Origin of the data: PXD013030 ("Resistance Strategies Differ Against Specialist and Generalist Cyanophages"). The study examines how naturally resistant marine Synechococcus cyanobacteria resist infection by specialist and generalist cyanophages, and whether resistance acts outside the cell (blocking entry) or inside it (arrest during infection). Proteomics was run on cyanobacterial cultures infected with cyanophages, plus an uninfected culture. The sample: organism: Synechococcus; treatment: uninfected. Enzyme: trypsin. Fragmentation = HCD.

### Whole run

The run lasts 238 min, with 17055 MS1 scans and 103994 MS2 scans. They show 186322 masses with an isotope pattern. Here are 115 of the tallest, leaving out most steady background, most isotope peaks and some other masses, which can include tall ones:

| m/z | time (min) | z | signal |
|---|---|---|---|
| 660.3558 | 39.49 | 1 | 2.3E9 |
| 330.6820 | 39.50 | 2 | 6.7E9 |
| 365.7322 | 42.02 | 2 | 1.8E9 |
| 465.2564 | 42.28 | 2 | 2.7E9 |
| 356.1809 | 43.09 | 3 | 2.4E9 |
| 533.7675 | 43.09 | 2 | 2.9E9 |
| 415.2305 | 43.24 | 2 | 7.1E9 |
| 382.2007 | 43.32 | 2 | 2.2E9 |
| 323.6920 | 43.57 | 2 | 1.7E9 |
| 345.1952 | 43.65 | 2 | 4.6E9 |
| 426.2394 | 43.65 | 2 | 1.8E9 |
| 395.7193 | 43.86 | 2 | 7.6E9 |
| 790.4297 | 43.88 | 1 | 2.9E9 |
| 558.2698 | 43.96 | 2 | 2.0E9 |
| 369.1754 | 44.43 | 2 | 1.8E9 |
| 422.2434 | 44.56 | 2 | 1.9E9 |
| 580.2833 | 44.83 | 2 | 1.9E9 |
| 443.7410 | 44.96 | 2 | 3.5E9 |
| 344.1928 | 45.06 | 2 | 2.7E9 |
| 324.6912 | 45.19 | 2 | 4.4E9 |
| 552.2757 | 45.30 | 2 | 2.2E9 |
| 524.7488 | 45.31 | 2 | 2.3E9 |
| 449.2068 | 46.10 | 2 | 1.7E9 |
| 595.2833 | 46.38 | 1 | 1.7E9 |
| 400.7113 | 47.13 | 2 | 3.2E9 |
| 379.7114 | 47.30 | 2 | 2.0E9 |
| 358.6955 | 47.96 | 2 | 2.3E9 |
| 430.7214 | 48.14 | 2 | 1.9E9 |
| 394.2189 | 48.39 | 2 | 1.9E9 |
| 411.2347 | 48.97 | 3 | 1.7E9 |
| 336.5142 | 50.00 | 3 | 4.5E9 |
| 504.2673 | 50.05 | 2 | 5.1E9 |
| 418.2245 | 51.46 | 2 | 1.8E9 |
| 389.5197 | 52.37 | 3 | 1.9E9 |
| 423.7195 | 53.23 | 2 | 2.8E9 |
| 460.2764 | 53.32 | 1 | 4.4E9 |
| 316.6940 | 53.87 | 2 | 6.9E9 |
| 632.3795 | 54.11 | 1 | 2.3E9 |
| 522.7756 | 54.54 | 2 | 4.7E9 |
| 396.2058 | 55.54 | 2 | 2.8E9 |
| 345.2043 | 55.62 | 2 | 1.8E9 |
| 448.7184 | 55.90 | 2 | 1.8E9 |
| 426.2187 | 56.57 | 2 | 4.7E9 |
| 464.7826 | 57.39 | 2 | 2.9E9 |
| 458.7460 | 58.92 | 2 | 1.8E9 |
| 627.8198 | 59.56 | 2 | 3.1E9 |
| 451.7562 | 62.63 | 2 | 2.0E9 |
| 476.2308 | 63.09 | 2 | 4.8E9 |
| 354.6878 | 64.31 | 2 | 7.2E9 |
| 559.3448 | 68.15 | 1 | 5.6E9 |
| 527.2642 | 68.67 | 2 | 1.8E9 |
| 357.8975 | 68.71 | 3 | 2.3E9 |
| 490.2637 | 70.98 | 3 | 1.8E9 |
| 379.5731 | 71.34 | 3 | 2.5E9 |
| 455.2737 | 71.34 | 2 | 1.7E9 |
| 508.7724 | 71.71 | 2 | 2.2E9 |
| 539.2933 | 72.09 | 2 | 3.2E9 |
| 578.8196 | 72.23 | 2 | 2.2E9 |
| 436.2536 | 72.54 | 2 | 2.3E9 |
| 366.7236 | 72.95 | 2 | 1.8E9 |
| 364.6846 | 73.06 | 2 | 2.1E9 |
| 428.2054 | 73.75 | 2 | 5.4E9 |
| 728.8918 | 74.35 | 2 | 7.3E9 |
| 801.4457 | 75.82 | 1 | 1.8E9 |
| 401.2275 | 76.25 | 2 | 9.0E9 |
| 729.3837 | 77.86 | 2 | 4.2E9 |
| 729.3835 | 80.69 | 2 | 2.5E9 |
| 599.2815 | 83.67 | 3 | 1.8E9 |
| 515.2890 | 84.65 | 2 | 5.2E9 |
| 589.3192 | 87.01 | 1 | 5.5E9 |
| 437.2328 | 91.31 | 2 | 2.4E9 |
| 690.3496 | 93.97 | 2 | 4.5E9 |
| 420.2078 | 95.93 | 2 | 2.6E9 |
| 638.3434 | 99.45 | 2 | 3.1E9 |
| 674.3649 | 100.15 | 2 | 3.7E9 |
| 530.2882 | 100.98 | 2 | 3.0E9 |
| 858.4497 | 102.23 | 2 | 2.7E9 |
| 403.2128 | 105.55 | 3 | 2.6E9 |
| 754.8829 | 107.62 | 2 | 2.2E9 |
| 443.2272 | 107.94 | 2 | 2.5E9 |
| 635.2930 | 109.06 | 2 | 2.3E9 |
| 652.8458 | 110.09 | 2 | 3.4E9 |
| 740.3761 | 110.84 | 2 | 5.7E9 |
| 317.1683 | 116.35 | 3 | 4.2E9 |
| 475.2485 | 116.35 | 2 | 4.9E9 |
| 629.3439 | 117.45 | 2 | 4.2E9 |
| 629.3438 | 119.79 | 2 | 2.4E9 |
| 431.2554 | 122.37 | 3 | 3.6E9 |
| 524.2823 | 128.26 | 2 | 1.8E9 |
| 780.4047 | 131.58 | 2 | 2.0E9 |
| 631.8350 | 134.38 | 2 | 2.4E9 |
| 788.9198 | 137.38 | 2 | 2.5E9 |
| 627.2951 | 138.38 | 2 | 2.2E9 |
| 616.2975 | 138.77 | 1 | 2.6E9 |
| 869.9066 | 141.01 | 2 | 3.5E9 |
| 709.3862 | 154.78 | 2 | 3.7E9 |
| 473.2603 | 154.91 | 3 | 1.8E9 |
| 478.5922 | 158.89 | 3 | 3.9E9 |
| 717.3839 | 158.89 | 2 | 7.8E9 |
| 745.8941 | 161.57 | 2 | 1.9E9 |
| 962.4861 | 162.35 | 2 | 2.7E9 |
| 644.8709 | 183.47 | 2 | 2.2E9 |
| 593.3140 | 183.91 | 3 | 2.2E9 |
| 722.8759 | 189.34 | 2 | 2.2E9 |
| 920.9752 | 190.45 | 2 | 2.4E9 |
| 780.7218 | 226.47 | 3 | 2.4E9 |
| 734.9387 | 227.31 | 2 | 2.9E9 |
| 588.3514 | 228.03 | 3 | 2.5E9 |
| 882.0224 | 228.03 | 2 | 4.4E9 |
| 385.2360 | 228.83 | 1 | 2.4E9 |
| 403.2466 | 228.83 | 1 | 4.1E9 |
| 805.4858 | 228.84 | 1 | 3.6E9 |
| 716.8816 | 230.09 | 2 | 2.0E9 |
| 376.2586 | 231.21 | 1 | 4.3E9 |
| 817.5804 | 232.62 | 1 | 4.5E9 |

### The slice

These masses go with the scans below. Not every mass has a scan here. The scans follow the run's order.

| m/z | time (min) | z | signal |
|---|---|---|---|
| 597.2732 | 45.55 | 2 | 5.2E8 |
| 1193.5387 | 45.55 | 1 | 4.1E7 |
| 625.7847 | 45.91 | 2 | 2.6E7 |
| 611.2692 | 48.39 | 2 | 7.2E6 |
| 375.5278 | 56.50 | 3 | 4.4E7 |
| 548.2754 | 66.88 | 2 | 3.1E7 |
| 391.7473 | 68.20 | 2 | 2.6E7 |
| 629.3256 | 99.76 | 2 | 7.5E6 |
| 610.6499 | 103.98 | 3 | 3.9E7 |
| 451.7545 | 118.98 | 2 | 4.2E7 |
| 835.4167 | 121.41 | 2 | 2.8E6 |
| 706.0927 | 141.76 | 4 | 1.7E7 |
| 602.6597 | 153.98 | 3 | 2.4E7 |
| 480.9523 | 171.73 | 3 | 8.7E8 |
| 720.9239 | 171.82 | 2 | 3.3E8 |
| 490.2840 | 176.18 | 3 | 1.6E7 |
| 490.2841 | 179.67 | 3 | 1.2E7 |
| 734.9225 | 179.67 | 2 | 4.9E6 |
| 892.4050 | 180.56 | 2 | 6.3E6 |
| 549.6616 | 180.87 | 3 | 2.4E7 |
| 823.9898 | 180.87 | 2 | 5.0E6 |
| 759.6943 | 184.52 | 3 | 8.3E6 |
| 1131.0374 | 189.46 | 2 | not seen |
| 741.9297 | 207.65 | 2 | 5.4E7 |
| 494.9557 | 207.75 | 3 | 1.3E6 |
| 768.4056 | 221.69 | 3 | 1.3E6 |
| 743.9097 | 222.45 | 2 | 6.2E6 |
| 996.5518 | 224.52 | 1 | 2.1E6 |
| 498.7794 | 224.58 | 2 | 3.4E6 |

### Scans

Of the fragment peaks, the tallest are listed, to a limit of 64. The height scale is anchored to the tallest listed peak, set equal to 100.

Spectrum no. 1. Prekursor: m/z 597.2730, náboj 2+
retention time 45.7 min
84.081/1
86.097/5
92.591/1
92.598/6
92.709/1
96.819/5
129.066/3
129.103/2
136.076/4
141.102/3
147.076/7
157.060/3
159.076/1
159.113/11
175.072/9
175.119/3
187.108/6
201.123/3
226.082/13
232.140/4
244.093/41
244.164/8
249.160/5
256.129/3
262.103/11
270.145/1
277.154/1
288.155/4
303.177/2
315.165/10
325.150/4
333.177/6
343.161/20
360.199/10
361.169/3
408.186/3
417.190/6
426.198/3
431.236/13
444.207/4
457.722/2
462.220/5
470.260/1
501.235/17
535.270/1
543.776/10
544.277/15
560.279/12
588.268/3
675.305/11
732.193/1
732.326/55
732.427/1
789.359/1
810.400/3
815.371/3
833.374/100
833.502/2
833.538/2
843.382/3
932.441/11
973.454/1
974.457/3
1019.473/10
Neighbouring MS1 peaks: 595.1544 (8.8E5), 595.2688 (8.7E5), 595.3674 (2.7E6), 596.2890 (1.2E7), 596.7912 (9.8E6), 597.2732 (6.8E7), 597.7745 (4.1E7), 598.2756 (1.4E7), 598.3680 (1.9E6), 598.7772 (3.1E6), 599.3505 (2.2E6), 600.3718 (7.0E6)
Fragment matches:
129.066	int. AG
147.076	a2
157.060	b2-18
159.076	int. TG
159.113	int. SV-28
175.072	b2
175.119	y1
187.108	int. SV
201.123	int. VT
232.140	y2
244.093	b3-18
262.103	b3
270.145	int. SVT-18
288.155	int. SVT
303.177	y3
333.177	a4
343.161	b4-18
360.199	y4
361.169	b4
408.186	y9-18^2+
417.190	y9^2+
431.236	y5
444.207	b5-18
457.722	y10-18^2+
462.220	b5
501.235	b6-18
560.279	y6
588.268	parent-18^2+
675.305	y7
732.326	y8
833.374	y9
932.441	y10
1019.473	y11
Potential peptides:
- SSSVTGDEAGAGR | high, 99%

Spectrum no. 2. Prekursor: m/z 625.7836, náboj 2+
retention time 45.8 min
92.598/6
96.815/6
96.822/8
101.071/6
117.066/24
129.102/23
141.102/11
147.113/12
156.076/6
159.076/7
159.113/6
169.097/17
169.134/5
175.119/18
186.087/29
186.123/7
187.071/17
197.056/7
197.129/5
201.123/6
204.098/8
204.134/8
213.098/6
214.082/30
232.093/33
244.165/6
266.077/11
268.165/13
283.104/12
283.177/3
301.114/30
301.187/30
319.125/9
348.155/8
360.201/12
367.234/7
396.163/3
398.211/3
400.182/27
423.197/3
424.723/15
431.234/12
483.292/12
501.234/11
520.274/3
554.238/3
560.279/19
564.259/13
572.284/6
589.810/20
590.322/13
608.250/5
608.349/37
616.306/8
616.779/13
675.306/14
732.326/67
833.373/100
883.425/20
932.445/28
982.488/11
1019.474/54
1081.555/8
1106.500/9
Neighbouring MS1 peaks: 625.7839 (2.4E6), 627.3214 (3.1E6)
Against scan 1, this peptide measures about 57.02 Da heavier. Recurring here: scan 1's y4, y5, y6, y7, y8, y9, y10 and y11. Moved by the same mass: scan 1's b2 to 232.093, b3 to 319.125.
Fragment matches:
117.066	a1
159.076	int. TG
175.119	y1
186.087	int. GAG
201.123	int. VT
204.098	a2
214.082	b2-18
232.093	b2
301.114	b3-18
319.125	b3
360.201	y4
400.182	b4-18
431.234	y5
501.234	b5-18
560.279	y6
616.779	parent-18^2+
675.306	y7
732.326	y8
833.373	y9
932.445	y10
1019.474	y11
1106.500	y12
Potential peptides:
- (+57.02)-SSSVTGDEAGAGR | medium, 80%
- another sequence or form | very low, 20%

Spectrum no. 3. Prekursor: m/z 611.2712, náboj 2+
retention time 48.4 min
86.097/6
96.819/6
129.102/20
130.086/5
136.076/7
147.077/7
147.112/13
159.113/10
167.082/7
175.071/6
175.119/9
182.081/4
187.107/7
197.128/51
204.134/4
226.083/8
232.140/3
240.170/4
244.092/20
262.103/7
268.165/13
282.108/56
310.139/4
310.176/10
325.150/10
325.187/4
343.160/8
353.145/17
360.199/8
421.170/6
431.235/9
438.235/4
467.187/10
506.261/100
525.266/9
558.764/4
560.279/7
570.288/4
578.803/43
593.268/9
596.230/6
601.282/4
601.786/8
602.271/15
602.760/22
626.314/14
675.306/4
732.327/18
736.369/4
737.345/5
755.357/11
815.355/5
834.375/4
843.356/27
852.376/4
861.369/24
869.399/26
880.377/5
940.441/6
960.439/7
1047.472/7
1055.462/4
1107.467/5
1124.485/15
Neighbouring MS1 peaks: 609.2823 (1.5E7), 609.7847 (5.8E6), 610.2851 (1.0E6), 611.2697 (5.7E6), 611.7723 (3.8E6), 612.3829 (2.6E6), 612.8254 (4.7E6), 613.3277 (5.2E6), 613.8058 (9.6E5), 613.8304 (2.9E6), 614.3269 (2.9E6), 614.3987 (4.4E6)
Relative to scan 1, this peptide measures about 28.00 Da heavier. Shared peaks include that scan's b3, y1, y2, y4, y5, y6, y7 and y8. Moved by the same mass: that scan's y9 to 861.369, y10 to 960.439, y11 to 1047.472.
Fragment matches:
147.077	a2
175.071	b2
175.119	y1
232.140	y2
244.092	b3-18
262.103	b3
343.160	b4-18
360.199	y4
431.235	y5
560.279	y6
602.271	parent-18^2+
602.760	parent-17^2+
675.306	y7
732.327	y8
843.356	y9-18
861.369	y9
960.439	y10
1047.472	y11
Potential peptides:
- SSSVT(+27.99)GDEAGAGR | fairly high, 90%

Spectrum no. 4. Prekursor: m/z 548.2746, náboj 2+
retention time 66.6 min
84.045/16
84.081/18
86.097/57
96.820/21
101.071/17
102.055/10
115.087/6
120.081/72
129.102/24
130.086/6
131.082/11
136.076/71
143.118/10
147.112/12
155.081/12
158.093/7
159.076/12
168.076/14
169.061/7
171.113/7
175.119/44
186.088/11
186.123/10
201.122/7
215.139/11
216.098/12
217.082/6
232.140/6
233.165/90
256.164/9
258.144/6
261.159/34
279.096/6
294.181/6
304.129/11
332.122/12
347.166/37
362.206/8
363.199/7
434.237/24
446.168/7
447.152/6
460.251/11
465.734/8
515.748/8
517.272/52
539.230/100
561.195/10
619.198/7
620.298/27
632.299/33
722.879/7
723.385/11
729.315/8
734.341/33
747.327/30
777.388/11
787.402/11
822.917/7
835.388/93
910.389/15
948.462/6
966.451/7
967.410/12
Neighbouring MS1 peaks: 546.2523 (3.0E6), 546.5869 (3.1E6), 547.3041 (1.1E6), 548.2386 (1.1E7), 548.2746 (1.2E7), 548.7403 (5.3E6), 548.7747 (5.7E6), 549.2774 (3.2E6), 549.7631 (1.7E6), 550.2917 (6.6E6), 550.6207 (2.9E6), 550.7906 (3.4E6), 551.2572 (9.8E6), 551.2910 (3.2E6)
Fragment matches:
86.097	Imm-L/I
120.081	Imm-F
158.093	y1-17
175.119	y1
233.165	a2
261.159	b2
362.206	b3
363.199	y3
434.237	y4
465.734	y9-18^2+
620.298	y6
734.341	y7
835.388	y8
Potential peptides:
- FLTNADATSR | high, 99%
Likely also present: QGYDDGLGDR, 2+, precursor 548.24. Ions: b2 186.088, y3 347.166, y4 460.251, y5 517.272, y6 632.299, y7 747.327, y8 910.389, y9 967.410

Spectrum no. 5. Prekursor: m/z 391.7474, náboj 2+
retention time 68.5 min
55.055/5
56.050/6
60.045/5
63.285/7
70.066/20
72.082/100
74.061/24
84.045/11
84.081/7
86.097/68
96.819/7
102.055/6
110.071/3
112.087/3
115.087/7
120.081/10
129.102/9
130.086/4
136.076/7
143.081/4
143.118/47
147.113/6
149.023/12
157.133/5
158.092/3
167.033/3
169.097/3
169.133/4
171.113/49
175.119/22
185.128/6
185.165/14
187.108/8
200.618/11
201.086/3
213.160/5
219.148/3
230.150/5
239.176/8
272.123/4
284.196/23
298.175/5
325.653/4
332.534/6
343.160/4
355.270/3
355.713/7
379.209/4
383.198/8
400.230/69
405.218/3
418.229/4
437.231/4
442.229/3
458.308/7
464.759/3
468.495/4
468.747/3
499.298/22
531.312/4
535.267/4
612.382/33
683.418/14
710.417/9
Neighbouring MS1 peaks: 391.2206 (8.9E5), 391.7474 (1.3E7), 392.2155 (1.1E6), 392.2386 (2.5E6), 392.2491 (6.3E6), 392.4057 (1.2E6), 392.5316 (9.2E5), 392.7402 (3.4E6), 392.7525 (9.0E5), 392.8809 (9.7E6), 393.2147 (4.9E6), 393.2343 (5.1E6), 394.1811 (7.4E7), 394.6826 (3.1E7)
Fragment matches:
70.066	Imm-P
72.082	Imm-V
84.045	Imm-Q-17
86.097	Imm-L/I
112.087	Imm-R-17
143.118	a2
157.133	int. AL-28
158.092	y1-17
171.113	b2
175.119	y1
185.128	int. AL
185.165	int. LV-28
213.160	int. LV
284.196	b3
400.230	y3
499.298	y4
612.382	y5
683.418	y6
Potential peptides:
- VALVPQR | high, 99%

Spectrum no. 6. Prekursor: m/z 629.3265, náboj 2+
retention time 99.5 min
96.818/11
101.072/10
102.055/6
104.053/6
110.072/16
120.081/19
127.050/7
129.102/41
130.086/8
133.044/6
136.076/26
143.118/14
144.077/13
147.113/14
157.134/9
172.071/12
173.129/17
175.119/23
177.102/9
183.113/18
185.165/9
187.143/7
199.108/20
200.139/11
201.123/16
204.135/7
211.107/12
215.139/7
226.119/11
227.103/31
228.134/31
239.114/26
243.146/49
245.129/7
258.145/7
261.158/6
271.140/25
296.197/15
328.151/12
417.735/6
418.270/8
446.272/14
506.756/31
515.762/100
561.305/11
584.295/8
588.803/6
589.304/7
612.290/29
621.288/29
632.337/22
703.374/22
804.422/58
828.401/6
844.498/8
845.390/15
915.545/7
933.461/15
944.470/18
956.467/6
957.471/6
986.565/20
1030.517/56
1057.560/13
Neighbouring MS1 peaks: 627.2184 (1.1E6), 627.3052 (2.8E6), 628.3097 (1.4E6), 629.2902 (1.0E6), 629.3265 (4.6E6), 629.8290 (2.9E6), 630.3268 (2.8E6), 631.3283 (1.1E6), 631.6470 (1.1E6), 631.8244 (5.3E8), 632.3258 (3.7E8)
Fragment matches:
102.055	Imm-E
175.119	y1
200.139	a2
211.107	b2-17
228.134	b2
328.151	int. PET
446.272	y4
506.756	y10-18^2+
515.762	y10^2+
561.305	y5
632.337	y6
703.374	y7
804.422	y8
933.461	y9
1030.517	y10
Potential peptides:
- LNPETAADLSAR | high, 99%

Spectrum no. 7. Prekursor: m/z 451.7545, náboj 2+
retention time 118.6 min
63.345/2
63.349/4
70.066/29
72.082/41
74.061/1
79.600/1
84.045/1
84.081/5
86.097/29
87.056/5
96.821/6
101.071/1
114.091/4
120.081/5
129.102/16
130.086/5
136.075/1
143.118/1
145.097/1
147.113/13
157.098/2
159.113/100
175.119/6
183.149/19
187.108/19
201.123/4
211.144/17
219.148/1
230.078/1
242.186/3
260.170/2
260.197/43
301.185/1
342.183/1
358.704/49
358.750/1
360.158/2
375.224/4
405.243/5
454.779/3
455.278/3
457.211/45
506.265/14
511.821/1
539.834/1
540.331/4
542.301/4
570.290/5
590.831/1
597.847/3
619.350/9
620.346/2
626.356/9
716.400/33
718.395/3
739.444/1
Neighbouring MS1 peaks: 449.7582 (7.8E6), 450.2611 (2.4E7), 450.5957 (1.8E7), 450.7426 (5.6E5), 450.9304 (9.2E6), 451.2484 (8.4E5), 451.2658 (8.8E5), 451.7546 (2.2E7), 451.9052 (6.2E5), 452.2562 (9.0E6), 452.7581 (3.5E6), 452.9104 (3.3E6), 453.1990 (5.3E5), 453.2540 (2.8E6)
Fragment matches:
70.066	Imm-P
72.082	Imm-V
84.081	Imm-K-17
86.097	Imm-L/I
129.102	y1-18
130.086	y1-17
147.113	y1
159.113	a2
183.149	int. PL-28
187.108	b2
211.144	int. PL
242.186	y2-18
260.197	y2
342.183	int. PLM
358.704	y6^2+
360.158	int. LMD
375.224	y3
457.211	int. PLMD
506.265	y4
619.350	y5
716.400	y6
Potential peptides:
- SVPLMDIK | high, 99%

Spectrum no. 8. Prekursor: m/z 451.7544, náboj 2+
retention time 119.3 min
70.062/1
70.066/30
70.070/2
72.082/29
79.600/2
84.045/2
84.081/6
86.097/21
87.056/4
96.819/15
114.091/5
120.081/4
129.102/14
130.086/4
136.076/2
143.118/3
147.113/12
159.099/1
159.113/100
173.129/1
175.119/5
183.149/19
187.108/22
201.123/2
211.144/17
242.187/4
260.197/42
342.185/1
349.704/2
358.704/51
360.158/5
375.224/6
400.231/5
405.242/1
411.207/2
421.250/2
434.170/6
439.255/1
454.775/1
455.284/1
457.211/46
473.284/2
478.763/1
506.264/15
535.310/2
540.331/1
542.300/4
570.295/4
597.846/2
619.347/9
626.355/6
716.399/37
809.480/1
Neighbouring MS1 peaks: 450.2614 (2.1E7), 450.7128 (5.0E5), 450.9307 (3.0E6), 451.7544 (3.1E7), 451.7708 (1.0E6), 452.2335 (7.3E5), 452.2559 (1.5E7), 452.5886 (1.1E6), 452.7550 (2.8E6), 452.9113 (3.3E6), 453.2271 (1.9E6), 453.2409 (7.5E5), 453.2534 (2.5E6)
Same precursor as scan 7. The peaks in common include that scan's b2, y1, y2, y3, y4, y5, y6 and y6^2+.
Fragment matches:
70.066	Imm-P
72.082	Imm-V
84.081	Imm-K-17
86.097	Imm-L/I
129.102	y1-18
130.086	y1-17
147.113	y1
159.113	a2
183.149	int. PL-28
187.108	b2
211.144	int. PL
242.187	y2-18
260.197	y2
342.185	int. PLM
358.704	y6^2+
360.158	int. LMD
375.224	y3
457.211	int. PLMD
506.264	y4
570.295	int. PLMDI
619.347	y5
716.399	y6
Potential peptides:
- SVPLMDIK | high, 99%

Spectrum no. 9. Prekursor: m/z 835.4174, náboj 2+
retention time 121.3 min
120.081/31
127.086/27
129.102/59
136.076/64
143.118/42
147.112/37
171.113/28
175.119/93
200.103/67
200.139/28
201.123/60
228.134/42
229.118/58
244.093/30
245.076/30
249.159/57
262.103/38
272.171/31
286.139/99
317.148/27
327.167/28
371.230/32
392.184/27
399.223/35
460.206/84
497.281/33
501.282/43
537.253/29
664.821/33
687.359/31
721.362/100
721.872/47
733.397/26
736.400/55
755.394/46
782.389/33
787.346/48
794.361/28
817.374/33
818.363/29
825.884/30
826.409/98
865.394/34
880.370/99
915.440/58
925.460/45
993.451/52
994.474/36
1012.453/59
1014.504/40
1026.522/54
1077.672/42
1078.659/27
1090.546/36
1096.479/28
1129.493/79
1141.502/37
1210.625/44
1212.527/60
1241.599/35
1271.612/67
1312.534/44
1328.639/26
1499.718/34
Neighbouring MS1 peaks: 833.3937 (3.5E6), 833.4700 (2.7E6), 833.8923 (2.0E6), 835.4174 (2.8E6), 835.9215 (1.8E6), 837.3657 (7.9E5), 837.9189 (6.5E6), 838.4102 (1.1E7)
Fragment matches:
175.119	y1
201.123	a2
229.118	b2
272.171	y2
317.148	int. SGAT
327.167	int. SAAP
501.282	y5
664.821	y13^2+
687.359	y6
721.362	y14^2+
826.409	parent-18^2+
925.460	y8
1026.522	y9
1241.599	y12
1328.639	y13
Potential peptides:
- LDLSSGATHTWSAAPR | high, 99%

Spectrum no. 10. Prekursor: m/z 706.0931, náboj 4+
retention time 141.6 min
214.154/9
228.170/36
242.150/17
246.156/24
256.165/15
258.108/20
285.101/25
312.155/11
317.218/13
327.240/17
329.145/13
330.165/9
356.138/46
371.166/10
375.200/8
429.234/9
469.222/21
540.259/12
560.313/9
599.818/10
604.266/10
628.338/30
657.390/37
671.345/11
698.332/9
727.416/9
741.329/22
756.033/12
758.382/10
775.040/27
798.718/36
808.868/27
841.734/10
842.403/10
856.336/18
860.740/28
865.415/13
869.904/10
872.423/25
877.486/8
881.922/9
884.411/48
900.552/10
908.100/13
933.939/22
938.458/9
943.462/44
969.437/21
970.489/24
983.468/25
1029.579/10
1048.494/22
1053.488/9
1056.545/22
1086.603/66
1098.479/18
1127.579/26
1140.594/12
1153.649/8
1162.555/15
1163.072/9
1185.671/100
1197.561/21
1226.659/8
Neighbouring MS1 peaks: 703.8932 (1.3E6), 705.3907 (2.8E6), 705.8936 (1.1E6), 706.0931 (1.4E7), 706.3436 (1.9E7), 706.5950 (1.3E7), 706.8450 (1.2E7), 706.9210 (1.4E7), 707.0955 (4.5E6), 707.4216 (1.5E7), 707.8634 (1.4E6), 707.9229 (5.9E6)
Fragment matches:
214.154	a3
242.150	b3
246.156	y2
258.108	int. AGE
329.145	int. AAGE
371.166	y6^2+
375.200	y3
604.266	y5
741.329	y6
756.033	y20^3+
775.040	y21^3+
798.718	y22^3+
808.868	y14^2+
841.734	y23^3+
860.740	y24^3+
865.415	y15^2+
884.411	y25^3+
908.100	y26^3+
933.939	y16^2+
938.458	b11-17
969.437	y8
1048.494	y18^2+
1098.479	y9
Potential peptides:
- VAAGEAGGITQHIGAYQVEIDHNDEAR | high, 99%
Likely also present: VKVGEEIEIVGIK, 2+, precursor 706.92. Ions: b2 228.170, y3 317.218, b3 327.240, y9 1029.579, y10 1086.603, b11 1153.649, y11 1185.671

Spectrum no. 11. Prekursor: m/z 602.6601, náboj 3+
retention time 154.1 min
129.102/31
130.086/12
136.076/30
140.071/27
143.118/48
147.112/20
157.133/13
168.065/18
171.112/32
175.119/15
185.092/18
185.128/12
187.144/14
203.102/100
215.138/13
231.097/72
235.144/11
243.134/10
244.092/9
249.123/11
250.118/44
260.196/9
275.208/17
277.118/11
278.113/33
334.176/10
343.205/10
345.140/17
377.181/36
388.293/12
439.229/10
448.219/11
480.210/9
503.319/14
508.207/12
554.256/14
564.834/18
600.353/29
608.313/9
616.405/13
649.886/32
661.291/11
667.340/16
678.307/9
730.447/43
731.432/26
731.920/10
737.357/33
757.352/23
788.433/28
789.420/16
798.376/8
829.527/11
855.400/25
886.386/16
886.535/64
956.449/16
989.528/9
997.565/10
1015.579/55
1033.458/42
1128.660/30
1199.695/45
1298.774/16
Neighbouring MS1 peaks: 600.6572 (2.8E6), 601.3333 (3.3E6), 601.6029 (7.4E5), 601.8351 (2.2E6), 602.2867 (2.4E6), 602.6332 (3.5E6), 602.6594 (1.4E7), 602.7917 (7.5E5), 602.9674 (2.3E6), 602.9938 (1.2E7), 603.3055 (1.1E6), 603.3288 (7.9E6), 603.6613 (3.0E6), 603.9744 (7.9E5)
Fragment matches:
129.102	y1-18
130.086	y1-17
136.076	Imm-Y
143.118	int. VA-28
147.112	y1
157.133	int. AL-28
171.112	int. VA
185.128	int. AL
203.102	a2
215.138	int. LE-28
231.097	b2
243.134	int. LE
244.092	int. EN
250.118	int. NY-28
275.208	y2
278.113	int. NY
334.176	int. YVA
345.140	b3
377.181	int. NYV
388.293	y3
448.219	int. NYVA
480.210	a4
503.319	y4
508.207	b4
564.834	y10^2+
600.353	y11^2+
616.405	y5
649.886	y12^2+
661.291	b6-17
678.307	b6
730.447	y6
788.433	y14^2+
886.535	y8
997.565	y9-18
1015.579	y9
1128.660	y10
1199.695	y11
1298.774	y12
Potential peptides:
- TENYVALEGVNLDIKK | high, 99%

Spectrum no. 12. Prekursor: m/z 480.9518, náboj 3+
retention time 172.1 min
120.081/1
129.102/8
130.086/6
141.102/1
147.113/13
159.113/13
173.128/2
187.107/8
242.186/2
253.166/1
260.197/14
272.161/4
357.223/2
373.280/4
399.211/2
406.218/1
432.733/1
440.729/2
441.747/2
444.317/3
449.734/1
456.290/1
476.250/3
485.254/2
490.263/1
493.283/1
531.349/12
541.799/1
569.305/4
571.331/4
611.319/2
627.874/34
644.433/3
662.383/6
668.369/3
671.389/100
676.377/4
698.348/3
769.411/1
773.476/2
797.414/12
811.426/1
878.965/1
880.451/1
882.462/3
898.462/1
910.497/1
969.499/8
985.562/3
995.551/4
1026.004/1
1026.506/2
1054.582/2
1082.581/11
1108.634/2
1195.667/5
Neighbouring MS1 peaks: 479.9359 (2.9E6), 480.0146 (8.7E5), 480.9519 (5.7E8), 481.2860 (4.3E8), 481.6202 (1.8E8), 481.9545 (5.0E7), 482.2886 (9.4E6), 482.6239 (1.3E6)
Fragment matches:
129.102	y1-18
130.086	y1-17
147.113	y1
159.113	a2
187.107	b2
242.186	y2-18
260.197	y2
272.161	int. ISA
357.223	int. SIR
373.280	y3
399.211	b7^2+
444.317	y4
456.290	b4
490.263	b9-18^2+
493.283	y9^2+
531.349	y5
571.331	y10^2+
627.874	y11^2+
644.433	y6
662.383	y12-18^2+
668.369	b6
671.389	y12^2+
773.476	y7
797.414	b7
910.497	b8
985.562	y9
Potential peptides:
- VSIRPDEISAILK | high, 99%

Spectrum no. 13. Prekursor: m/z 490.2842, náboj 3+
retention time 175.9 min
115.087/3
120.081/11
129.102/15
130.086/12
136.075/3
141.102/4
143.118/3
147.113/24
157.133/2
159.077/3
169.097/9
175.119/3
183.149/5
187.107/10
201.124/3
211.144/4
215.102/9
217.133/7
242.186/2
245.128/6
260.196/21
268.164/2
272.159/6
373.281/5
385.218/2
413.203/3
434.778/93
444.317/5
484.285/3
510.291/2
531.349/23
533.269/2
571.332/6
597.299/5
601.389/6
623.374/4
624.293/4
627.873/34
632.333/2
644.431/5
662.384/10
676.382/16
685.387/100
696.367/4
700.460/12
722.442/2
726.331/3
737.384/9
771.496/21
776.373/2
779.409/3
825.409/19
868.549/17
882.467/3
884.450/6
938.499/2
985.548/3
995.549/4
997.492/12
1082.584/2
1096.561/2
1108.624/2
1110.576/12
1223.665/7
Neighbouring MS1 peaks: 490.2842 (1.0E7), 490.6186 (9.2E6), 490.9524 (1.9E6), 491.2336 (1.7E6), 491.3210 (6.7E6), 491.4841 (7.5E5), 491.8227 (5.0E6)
Compared with scan 12, the neutral mass is about 28.00 Da heavier. Shared peaks include that scan's y2, y3, y4, y5, y6, y9, y10^2+ and y11^2+. Moved by the same mass: that scan's b2 to 215.102, b4 to 484.285, b6 to 696.367, b7 to 825.409, b8 to 938.499.
Fragment matches:
129.102	y1-18
130.086	y1-17
147.113	y1
159.077	int. SA
187.107	a2
201.124	int. IS
215.102	b2
242.186	y2-18
260.196	y2
272.159	int. ISA
373.281	y3
385.218	int. S(+27.99)IR
444.317	y4
484.285	b4
531.349	y5
571.332	y10^2+
627.873	y11^2+
644.431	y6
676.382	y12-18^2+
685.387	y12^2+
696.367	b6
825.409	b7
938.499	b8
985.548	y9
1096.561	b10
Potential peptides:
- VS(+27.99)IRPDEISAILK | fairly high, 90%

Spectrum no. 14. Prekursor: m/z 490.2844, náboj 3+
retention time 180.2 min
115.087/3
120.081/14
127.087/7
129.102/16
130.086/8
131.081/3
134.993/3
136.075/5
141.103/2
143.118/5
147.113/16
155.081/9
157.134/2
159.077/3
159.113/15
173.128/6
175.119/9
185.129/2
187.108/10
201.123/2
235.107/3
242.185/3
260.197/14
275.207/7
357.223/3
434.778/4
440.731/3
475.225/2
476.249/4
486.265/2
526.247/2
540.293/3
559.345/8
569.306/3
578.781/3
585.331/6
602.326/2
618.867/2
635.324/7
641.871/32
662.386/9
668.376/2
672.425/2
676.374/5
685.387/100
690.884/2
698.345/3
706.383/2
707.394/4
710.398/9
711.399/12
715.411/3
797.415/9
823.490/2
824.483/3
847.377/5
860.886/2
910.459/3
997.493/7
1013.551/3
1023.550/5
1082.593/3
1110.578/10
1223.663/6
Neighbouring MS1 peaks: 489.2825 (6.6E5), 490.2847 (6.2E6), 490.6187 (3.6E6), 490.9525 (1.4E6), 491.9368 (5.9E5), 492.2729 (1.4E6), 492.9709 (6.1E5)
The same precursor as scan 13, but 4 min later. A modification may sit on another residue here, which would move the fragments between the two sites. Recurring here: that scan's y1, y2 and y12^2+.
Fragment matches:
129.102	y1-18
130.086	y1-17
147.113	y1
157.134	int. AI-28
159.113	a2
173.128	int. SI-28
185.129	int. AI
187.108	b2
201.123	int. SI
242.185	y2-18
260.197	y2
357.223	int. SIR
559.345	y5
585.331	y10^2+
641.871	y11^2+
668.376	b6
672.425	y6
685.387	y12^2+
797.415	b7
1013.551	y9
Potential peptides:
- VSIRPDEIS(+27.99)AILK | fairly high, 85%
- another sequence or form | very low, 15%

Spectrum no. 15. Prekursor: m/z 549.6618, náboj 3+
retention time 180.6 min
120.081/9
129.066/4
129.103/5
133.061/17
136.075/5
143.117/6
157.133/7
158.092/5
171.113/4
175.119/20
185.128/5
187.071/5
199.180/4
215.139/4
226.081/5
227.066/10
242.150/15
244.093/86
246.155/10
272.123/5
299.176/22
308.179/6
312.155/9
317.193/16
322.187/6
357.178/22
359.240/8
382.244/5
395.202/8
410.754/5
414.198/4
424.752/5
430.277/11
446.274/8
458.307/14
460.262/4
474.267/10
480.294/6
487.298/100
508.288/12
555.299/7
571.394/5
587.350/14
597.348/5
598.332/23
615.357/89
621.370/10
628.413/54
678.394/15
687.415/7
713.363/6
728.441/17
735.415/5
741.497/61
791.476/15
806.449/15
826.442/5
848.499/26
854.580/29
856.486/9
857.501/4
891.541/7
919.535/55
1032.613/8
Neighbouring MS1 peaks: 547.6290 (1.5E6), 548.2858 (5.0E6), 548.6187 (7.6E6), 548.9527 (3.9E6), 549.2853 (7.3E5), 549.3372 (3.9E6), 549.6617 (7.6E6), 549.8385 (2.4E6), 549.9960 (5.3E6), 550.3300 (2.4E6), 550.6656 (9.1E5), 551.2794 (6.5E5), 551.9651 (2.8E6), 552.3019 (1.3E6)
Fragment matches:
129.066	int. GA
143.117	int. LG-28
157.133	int. AI-28
158.092	y1-17
171.113	int. LG
175.119	y1
185.128	int. AI
242.150	int. IQ
246.155	y2
308.179	y6^2+
317.193	y3
395.202	b4
424.752	b9^2+
430.277	y4
480.294	a5
487.298	y5
508.288	b5
598.332	y6-17
615.357	y6
621.370	b6
678.394	b7
728.441	y7
791.476	b8
848.499	b9
891.541	a10
919.535	b10
1032.613	b11
Potential peptides:
- SLGHIIGIGAIQGLAAR | high, 99%

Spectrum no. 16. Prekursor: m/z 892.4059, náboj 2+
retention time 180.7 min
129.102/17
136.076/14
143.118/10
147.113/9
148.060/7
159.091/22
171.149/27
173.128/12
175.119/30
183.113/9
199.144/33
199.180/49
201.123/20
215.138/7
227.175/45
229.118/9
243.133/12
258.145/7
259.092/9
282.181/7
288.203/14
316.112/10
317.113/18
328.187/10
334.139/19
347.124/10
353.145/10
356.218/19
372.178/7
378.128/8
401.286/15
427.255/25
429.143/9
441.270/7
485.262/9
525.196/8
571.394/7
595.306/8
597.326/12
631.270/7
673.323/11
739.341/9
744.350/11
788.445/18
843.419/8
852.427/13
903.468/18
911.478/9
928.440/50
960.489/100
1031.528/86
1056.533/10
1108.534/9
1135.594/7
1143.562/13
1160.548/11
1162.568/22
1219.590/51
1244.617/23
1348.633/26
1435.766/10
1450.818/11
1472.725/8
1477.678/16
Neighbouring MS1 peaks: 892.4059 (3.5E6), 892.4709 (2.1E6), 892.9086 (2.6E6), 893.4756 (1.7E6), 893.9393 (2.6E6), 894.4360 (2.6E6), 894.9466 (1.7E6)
Fragment matches: none made
Potential peptides: no reliable match
Seems to contain ions of: VVLDITSKPPGTIEWE, 2+, precursor 892.48. Ions: y1 148.060, b2 199.144, y2 334.139, b4 427.255, y8 928.440, y9 1056.533, y10 1143.562, y11 1244.617, b14 1450.818, y13 1472.725

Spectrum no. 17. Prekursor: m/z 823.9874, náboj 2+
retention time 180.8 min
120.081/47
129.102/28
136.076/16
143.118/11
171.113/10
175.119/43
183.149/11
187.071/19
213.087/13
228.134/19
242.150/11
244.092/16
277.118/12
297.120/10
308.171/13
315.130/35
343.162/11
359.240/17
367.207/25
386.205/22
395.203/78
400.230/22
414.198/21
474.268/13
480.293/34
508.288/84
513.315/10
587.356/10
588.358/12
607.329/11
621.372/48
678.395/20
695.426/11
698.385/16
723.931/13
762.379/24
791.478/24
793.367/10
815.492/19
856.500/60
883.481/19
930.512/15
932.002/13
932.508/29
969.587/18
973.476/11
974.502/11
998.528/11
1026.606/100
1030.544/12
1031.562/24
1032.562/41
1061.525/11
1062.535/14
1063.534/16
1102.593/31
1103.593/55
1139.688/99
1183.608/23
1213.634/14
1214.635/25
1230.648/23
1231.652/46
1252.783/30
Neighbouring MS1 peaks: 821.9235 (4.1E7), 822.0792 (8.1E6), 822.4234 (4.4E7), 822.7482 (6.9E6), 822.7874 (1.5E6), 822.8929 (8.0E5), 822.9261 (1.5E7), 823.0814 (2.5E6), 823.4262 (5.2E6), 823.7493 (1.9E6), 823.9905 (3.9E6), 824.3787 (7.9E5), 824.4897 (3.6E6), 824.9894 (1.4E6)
Same neutral mass as scan 15, in a different charge state and at about the same time. Shared peaks include that scan's b4, b5, b6, b7, b8 and y1.
Fragment matches:
175.119	y1
228.134	int. GIG
242.150	int. IGA
308.171	int. LGH
367.207	a4
395.203	b4
480.293	a5
508.288	b5
621.372	b6
678.395	b7
695.426	y14^2+
723.931	y15^2+
791.478	b8
856.500	y9
969.587	y10
1026.606	y11
1139.688	y12
1252.783	y13
Potential peptides:
- SLGHIIGIGAIQGLAAR | high, 99%

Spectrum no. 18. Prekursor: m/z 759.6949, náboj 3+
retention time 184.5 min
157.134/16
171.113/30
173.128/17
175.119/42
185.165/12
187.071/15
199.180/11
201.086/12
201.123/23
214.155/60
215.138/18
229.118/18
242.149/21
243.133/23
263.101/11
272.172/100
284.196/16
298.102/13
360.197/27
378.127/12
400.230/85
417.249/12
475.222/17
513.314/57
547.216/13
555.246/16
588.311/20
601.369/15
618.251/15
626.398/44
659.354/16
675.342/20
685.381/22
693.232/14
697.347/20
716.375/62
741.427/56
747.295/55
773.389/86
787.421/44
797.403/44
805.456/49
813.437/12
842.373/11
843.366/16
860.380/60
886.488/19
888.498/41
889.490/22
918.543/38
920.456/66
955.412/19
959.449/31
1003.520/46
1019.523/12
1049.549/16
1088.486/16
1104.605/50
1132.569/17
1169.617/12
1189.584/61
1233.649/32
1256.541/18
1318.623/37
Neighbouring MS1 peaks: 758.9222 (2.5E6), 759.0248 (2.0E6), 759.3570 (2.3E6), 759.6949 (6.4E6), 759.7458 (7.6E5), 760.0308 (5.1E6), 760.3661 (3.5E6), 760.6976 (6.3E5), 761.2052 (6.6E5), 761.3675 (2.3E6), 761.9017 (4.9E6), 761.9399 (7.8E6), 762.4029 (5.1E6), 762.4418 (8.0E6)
Fragment matches:
175.119	y1
187.071	int. EG
201.086	int. AE
201.123	int. VE-28
214.155	int. IQ-28
215.138	int. EL-28
229.118	int. VE
242.149	int. IQ
243.133	int. EL
263.101	int. DF
272.172	y2
378.127	int. DFD
400.230	y3
513.314	y4
547.216	b5
618.251	b6
626.398	y5
741.427	y6
747.295	b7
842.373	b8-18
860.380	b8
888.498	y7
959.449	b9
1003.520	y8
1088.486	b10
1132.569	y9
1189.584	y10
1256.541	b12-18
1318.623	y11
Potential peptides:
- M(+15.99)VDGQAELVEGEDFDLIQPR | high, 99%

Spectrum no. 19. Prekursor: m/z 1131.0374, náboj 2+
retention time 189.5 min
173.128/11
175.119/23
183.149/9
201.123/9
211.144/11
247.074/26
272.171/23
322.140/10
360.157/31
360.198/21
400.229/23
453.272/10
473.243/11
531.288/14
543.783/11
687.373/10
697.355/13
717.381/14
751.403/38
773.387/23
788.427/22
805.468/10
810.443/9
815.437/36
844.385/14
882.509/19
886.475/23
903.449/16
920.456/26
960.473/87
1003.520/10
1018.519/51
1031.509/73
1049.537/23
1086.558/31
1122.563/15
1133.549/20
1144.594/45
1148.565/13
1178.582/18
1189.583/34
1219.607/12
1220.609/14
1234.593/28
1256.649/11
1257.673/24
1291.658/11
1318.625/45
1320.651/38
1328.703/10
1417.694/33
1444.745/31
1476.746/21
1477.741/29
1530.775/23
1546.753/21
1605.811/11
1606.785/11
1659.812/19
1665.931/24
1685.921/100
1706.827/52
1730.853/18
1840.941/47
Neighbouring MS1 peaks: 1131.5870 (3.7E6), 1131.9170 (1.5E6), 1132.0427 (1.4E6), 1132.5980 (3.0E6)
Relative to scan 18, the neutral mass is about 16.00 Da lighter. The peaks in common include that scan's y1, y2, y3, y8, y10 and y11. Moved by the same mass: that scan's b8 to 844.385.
Fragment matches:
175.119	y1
272.171	y2
400.229	y3
844.385	b8
1003.520	y8
1189.583	y10
1318.625	y11
1417.694	y12
1530.775	y13
1659.812	y14
1730.853	y15
Potential peptides:
- MVDGQAELVEGEDFDLIQPR | high, 99%
Likely also present: YSFEQQGVTAEVFGGALDGQR, 2+, precursor 1130.04. Ions: y3 360.198, y8 773.387, y9 920.456, y11 1148.565, y12 1219.607, y13 1320.651, y15 1476.746

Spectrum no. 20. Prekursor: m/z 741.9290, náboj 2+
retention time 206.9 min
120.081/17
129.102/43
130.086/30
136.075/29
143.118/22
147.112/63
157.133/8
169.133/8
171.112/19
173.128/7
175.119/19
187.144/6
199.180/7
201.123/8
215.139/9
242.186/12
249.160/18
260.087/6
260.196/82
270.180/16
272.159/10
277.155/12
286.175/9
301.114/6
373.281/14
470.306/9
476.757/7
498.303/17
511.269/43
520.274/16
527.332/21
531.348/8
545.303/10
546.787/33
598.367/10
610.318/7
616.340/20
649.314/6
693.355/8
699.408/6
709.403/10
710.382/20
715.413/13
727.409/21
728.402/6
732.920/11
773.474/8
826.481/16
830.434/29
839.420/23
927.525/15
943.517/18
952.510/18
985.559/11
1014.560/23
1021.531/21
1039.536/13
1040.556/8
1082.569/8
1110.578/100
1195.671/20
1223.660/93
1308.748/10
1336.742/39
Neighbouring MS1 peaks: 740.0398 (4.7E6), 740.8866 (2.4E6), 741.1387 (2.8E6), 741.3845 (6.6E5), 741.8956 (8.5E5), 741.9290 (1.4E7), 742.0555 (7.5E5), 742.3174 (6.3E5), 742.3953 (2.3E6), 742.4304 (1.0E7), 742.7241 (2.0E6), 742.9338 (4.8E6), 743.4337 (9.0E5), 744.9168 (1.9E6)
Compared with scan 12, this peptide measures about 42.01 Da heavier. Shared peaks include scan 12's y1, y2, y3, y5, y7 and y9. Shifted by that mass: that scan's b4 to 498.303, b6 to 710.382, b7 to 839.420, b8 to 952.510.
Fragment matches:
129.102	y1-18
130.086	y1-17
147.112	y1
201.123	a2
242.186	y2-18
260.196	y2
272.159	int. ISA
373.281	y3
470.306	a4
476.757	b8^2+
498.303	b4
511.269	b9-18^2+
520.274	b9^2+
531.348	y5
546.787	b10-18^2+
693.355	b6-17
710.382	b6
732.920	parent-18^2+
773.474	y7
839.420	b7
952.510	b8
985.559	y9
1021.531	b9-18
1039.536	b9
1110.578	b10
1195.671	a11
1223.660	b11
1308.748	a12
1336.742	b12
Potential peptides:
- (+42.01)-VSIRPDEISAILK | high, 99%

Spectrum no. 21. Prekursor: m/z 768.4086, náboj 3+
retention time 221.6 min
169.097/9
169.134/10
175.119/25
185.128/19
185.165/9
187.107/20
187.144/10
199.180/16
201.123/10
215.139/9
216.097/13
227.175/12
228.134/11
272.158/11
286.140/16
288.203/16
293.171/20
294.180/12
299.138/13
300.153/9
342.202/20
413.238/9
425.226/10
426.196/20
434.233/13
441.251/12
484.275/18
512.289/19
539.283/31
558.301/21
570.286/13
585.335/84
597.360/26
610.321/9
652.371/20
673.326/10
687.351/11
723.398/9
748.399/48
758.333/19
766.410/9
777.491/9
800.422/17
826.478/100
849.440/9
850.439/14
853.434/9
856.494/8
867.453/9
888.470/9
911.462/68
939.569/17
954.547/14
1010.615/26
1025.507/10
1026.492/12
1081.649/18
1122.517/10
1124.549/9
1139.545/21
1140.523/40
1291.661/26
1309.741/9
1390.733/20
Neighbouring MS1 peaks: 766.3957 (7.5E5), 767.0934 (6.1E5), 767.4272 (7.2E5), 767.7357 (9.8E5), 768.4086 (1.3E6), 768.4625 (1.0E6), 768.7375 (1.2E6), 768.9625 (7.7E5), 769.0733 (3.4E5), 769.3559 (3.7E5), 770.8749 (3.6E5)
Fragment matches:
185.128	b2
294.180	y2
441.251	y3
512.289	y4
570.286	y10^2+
610.321	b7
723.398	b8
888.470	y16-17^2+
1025.507	y9
1122.517	y10-17
1139.545	y10
Potential peptides:
- ALPDGGVIINTLNGDQNVAFFK | fairly high, 90%

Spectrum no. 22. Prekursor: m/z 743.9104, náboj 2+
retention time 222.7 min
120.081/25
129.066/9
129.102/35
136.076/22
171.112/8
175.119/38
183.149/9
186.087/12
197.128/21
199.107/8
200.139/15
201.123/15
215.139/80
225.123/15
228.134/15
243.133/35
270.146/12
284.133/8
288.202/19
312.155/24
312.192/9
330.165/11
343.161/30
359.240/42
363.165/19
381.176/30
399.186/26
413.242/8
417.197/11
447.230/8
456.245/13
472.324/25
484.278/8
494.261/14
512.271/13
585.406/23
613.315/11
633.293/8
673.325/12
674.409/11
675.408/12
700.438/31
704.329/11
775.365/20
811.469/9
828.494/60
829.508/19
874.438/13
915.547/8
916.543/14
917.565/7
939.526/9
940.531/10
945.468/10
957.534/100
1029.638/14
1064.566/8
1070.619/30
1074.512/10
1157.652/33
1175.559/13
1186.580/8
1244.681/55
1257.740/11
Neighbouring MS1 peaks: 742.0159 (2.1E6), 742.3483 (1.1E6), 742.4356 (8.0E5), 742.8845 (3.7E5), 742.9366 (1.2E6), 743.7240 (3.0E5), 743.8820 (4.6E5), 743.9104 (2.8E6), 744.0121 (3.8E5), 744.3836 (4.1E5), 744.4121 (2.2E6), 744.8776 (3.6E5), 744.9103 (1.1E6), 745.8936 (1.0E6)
Fragment matches:
175.119	y1
201.123	int. LS
215.139	a2
225.123	b2-18
243.133	b2
288.202	y2
312.155	b3-18
330.165	b3
359.240	y3
399.186	b4-18
413.242	int. DLLA
417.197	b4
472.324	y4
512.271	b5-18
585.406	y5
700.438	y6
811.469	y7-17
828.494	y7
939.526	y8-18
940.531	y8-18 isotope
957.534	y8
1070.619	y9
1157.652	y10
1244.681	y11
Potential peptides:
- ELSSLEQDLLALR | high, 99%

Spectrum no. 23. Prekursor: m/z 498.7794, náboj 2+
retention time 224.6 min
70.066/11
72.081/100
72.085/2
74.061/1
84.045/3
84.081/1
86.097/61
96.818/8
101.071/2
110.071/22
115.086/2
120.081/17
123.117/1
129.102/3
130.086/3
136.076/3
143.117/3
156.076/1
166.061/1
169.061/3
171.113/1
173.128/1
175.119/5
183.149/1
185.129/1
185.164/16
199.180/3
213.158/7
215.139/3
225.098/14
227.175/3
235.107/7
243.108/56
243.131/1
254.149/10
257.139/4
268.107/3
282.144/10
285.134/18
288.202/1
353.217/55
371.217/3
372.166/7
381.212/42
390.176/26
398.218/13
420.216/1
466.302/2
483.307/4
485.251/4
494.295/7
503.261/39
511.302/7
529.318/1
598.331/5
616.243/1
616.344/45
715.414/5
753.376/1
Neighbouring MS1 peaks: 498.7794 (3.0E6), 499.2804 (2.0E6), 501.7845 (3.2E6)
Fragment matches:
72.081	Imm-V
84.045	a1
86.097	Imm-L/I
101.071	Imm-Q
110.071	Imm-H
120.081	Imm-F
143.117	int. GL-28
169.061	b2
171.113	int. GL
185.164	int. LV-28
199.180	int. LL-28
213.158	int. LV
225.098	y2-18
227.175	int. LL
243.108	y2
243.131	y4-18^2+
254.149	a3
257.139	int. FH-28
282.144	b3
285.134	int. FH
353.217	a4
372.166	y3-18
381.212	b4
390.176	y3
398.218	int. LFH
466.302	a5
485.251	y4-18
494.295	b5
503.261	y4
511.302	int. LLFH
598.331	y5-18
616.344	y5
715.414	y6
Potential peptides:
- (-17.03)-QGLVLLFHS | high, 99%

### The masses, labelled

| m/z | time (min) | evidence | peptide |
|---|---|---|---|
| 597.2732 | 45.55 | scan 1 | SSSVTGDEAGAGR |
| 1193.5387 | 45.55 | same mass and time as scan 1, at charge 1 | SSSVTGDEAGAGR |
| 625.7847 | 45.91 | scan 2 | (+57.02)-SSSVTGDEAGAGR (uncertain) |
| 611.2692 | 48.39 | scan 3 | SSSVT(+27.99)GDEAGAGR |
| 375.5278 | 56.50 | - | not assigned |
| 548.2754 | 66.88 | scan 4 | FLTNADATSR |
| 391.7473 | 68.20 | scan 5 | VALVPQR |
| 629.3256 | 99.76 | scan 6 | LNPETAADLSAR |
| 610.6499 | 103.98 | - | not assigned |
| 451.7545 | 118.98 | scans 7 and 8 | SVPLMDIK |
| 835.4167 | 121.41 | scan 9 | LDLSSGATHTWSAAPR |
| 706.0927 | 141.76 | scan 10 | VAAGEAGGITQHIGAYQVEIDHNDEAR |
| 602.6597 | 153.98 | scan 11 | TENYVALEGVNLDIKK |
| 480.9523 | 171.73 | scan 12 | VSIRPDEISAILK |
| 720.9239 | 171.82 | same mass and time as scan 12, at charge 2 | VSIRPDEISAILK |
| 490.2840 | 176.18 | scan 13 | VS(+27.99)IRPDEISAILK |
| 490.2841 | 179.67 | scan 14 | VSIRPDEIS(+27.99)AILK |
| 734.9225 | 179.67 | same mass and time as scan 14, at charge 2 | VSIRPDEIS(+27.99)AILK |
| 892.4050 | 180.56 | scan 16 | not assigned |
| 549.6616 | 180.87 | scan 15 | SLGHIIGIGAIQGLAAR |
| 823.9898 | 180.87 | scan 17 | SLGHIIGIGAIQGLAAR |
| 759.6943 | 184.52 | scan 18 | M(+15.99)VDGQAELVEGEDFDLIQPR |
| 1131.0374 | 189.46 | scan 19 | MVDGQAELVEGEDFDLIQPR |
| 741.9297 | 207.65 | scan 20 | (+42.01)-VSIRPDEISAILK |
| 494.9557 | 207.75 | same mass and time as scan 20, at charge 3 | (+42.01)-VSIRPDEISAILK |
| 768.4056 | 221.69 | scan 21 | ALPDGGVIINTLNGDQNVAFFK |
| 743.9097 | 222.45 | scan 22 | ELSSLEQDLLALR |
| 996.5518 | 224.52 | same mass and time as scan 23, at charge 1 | (-17.03)-QGLVLLFHS |
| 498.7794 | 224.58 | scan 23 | (-17.03)-QGLVLLFHS |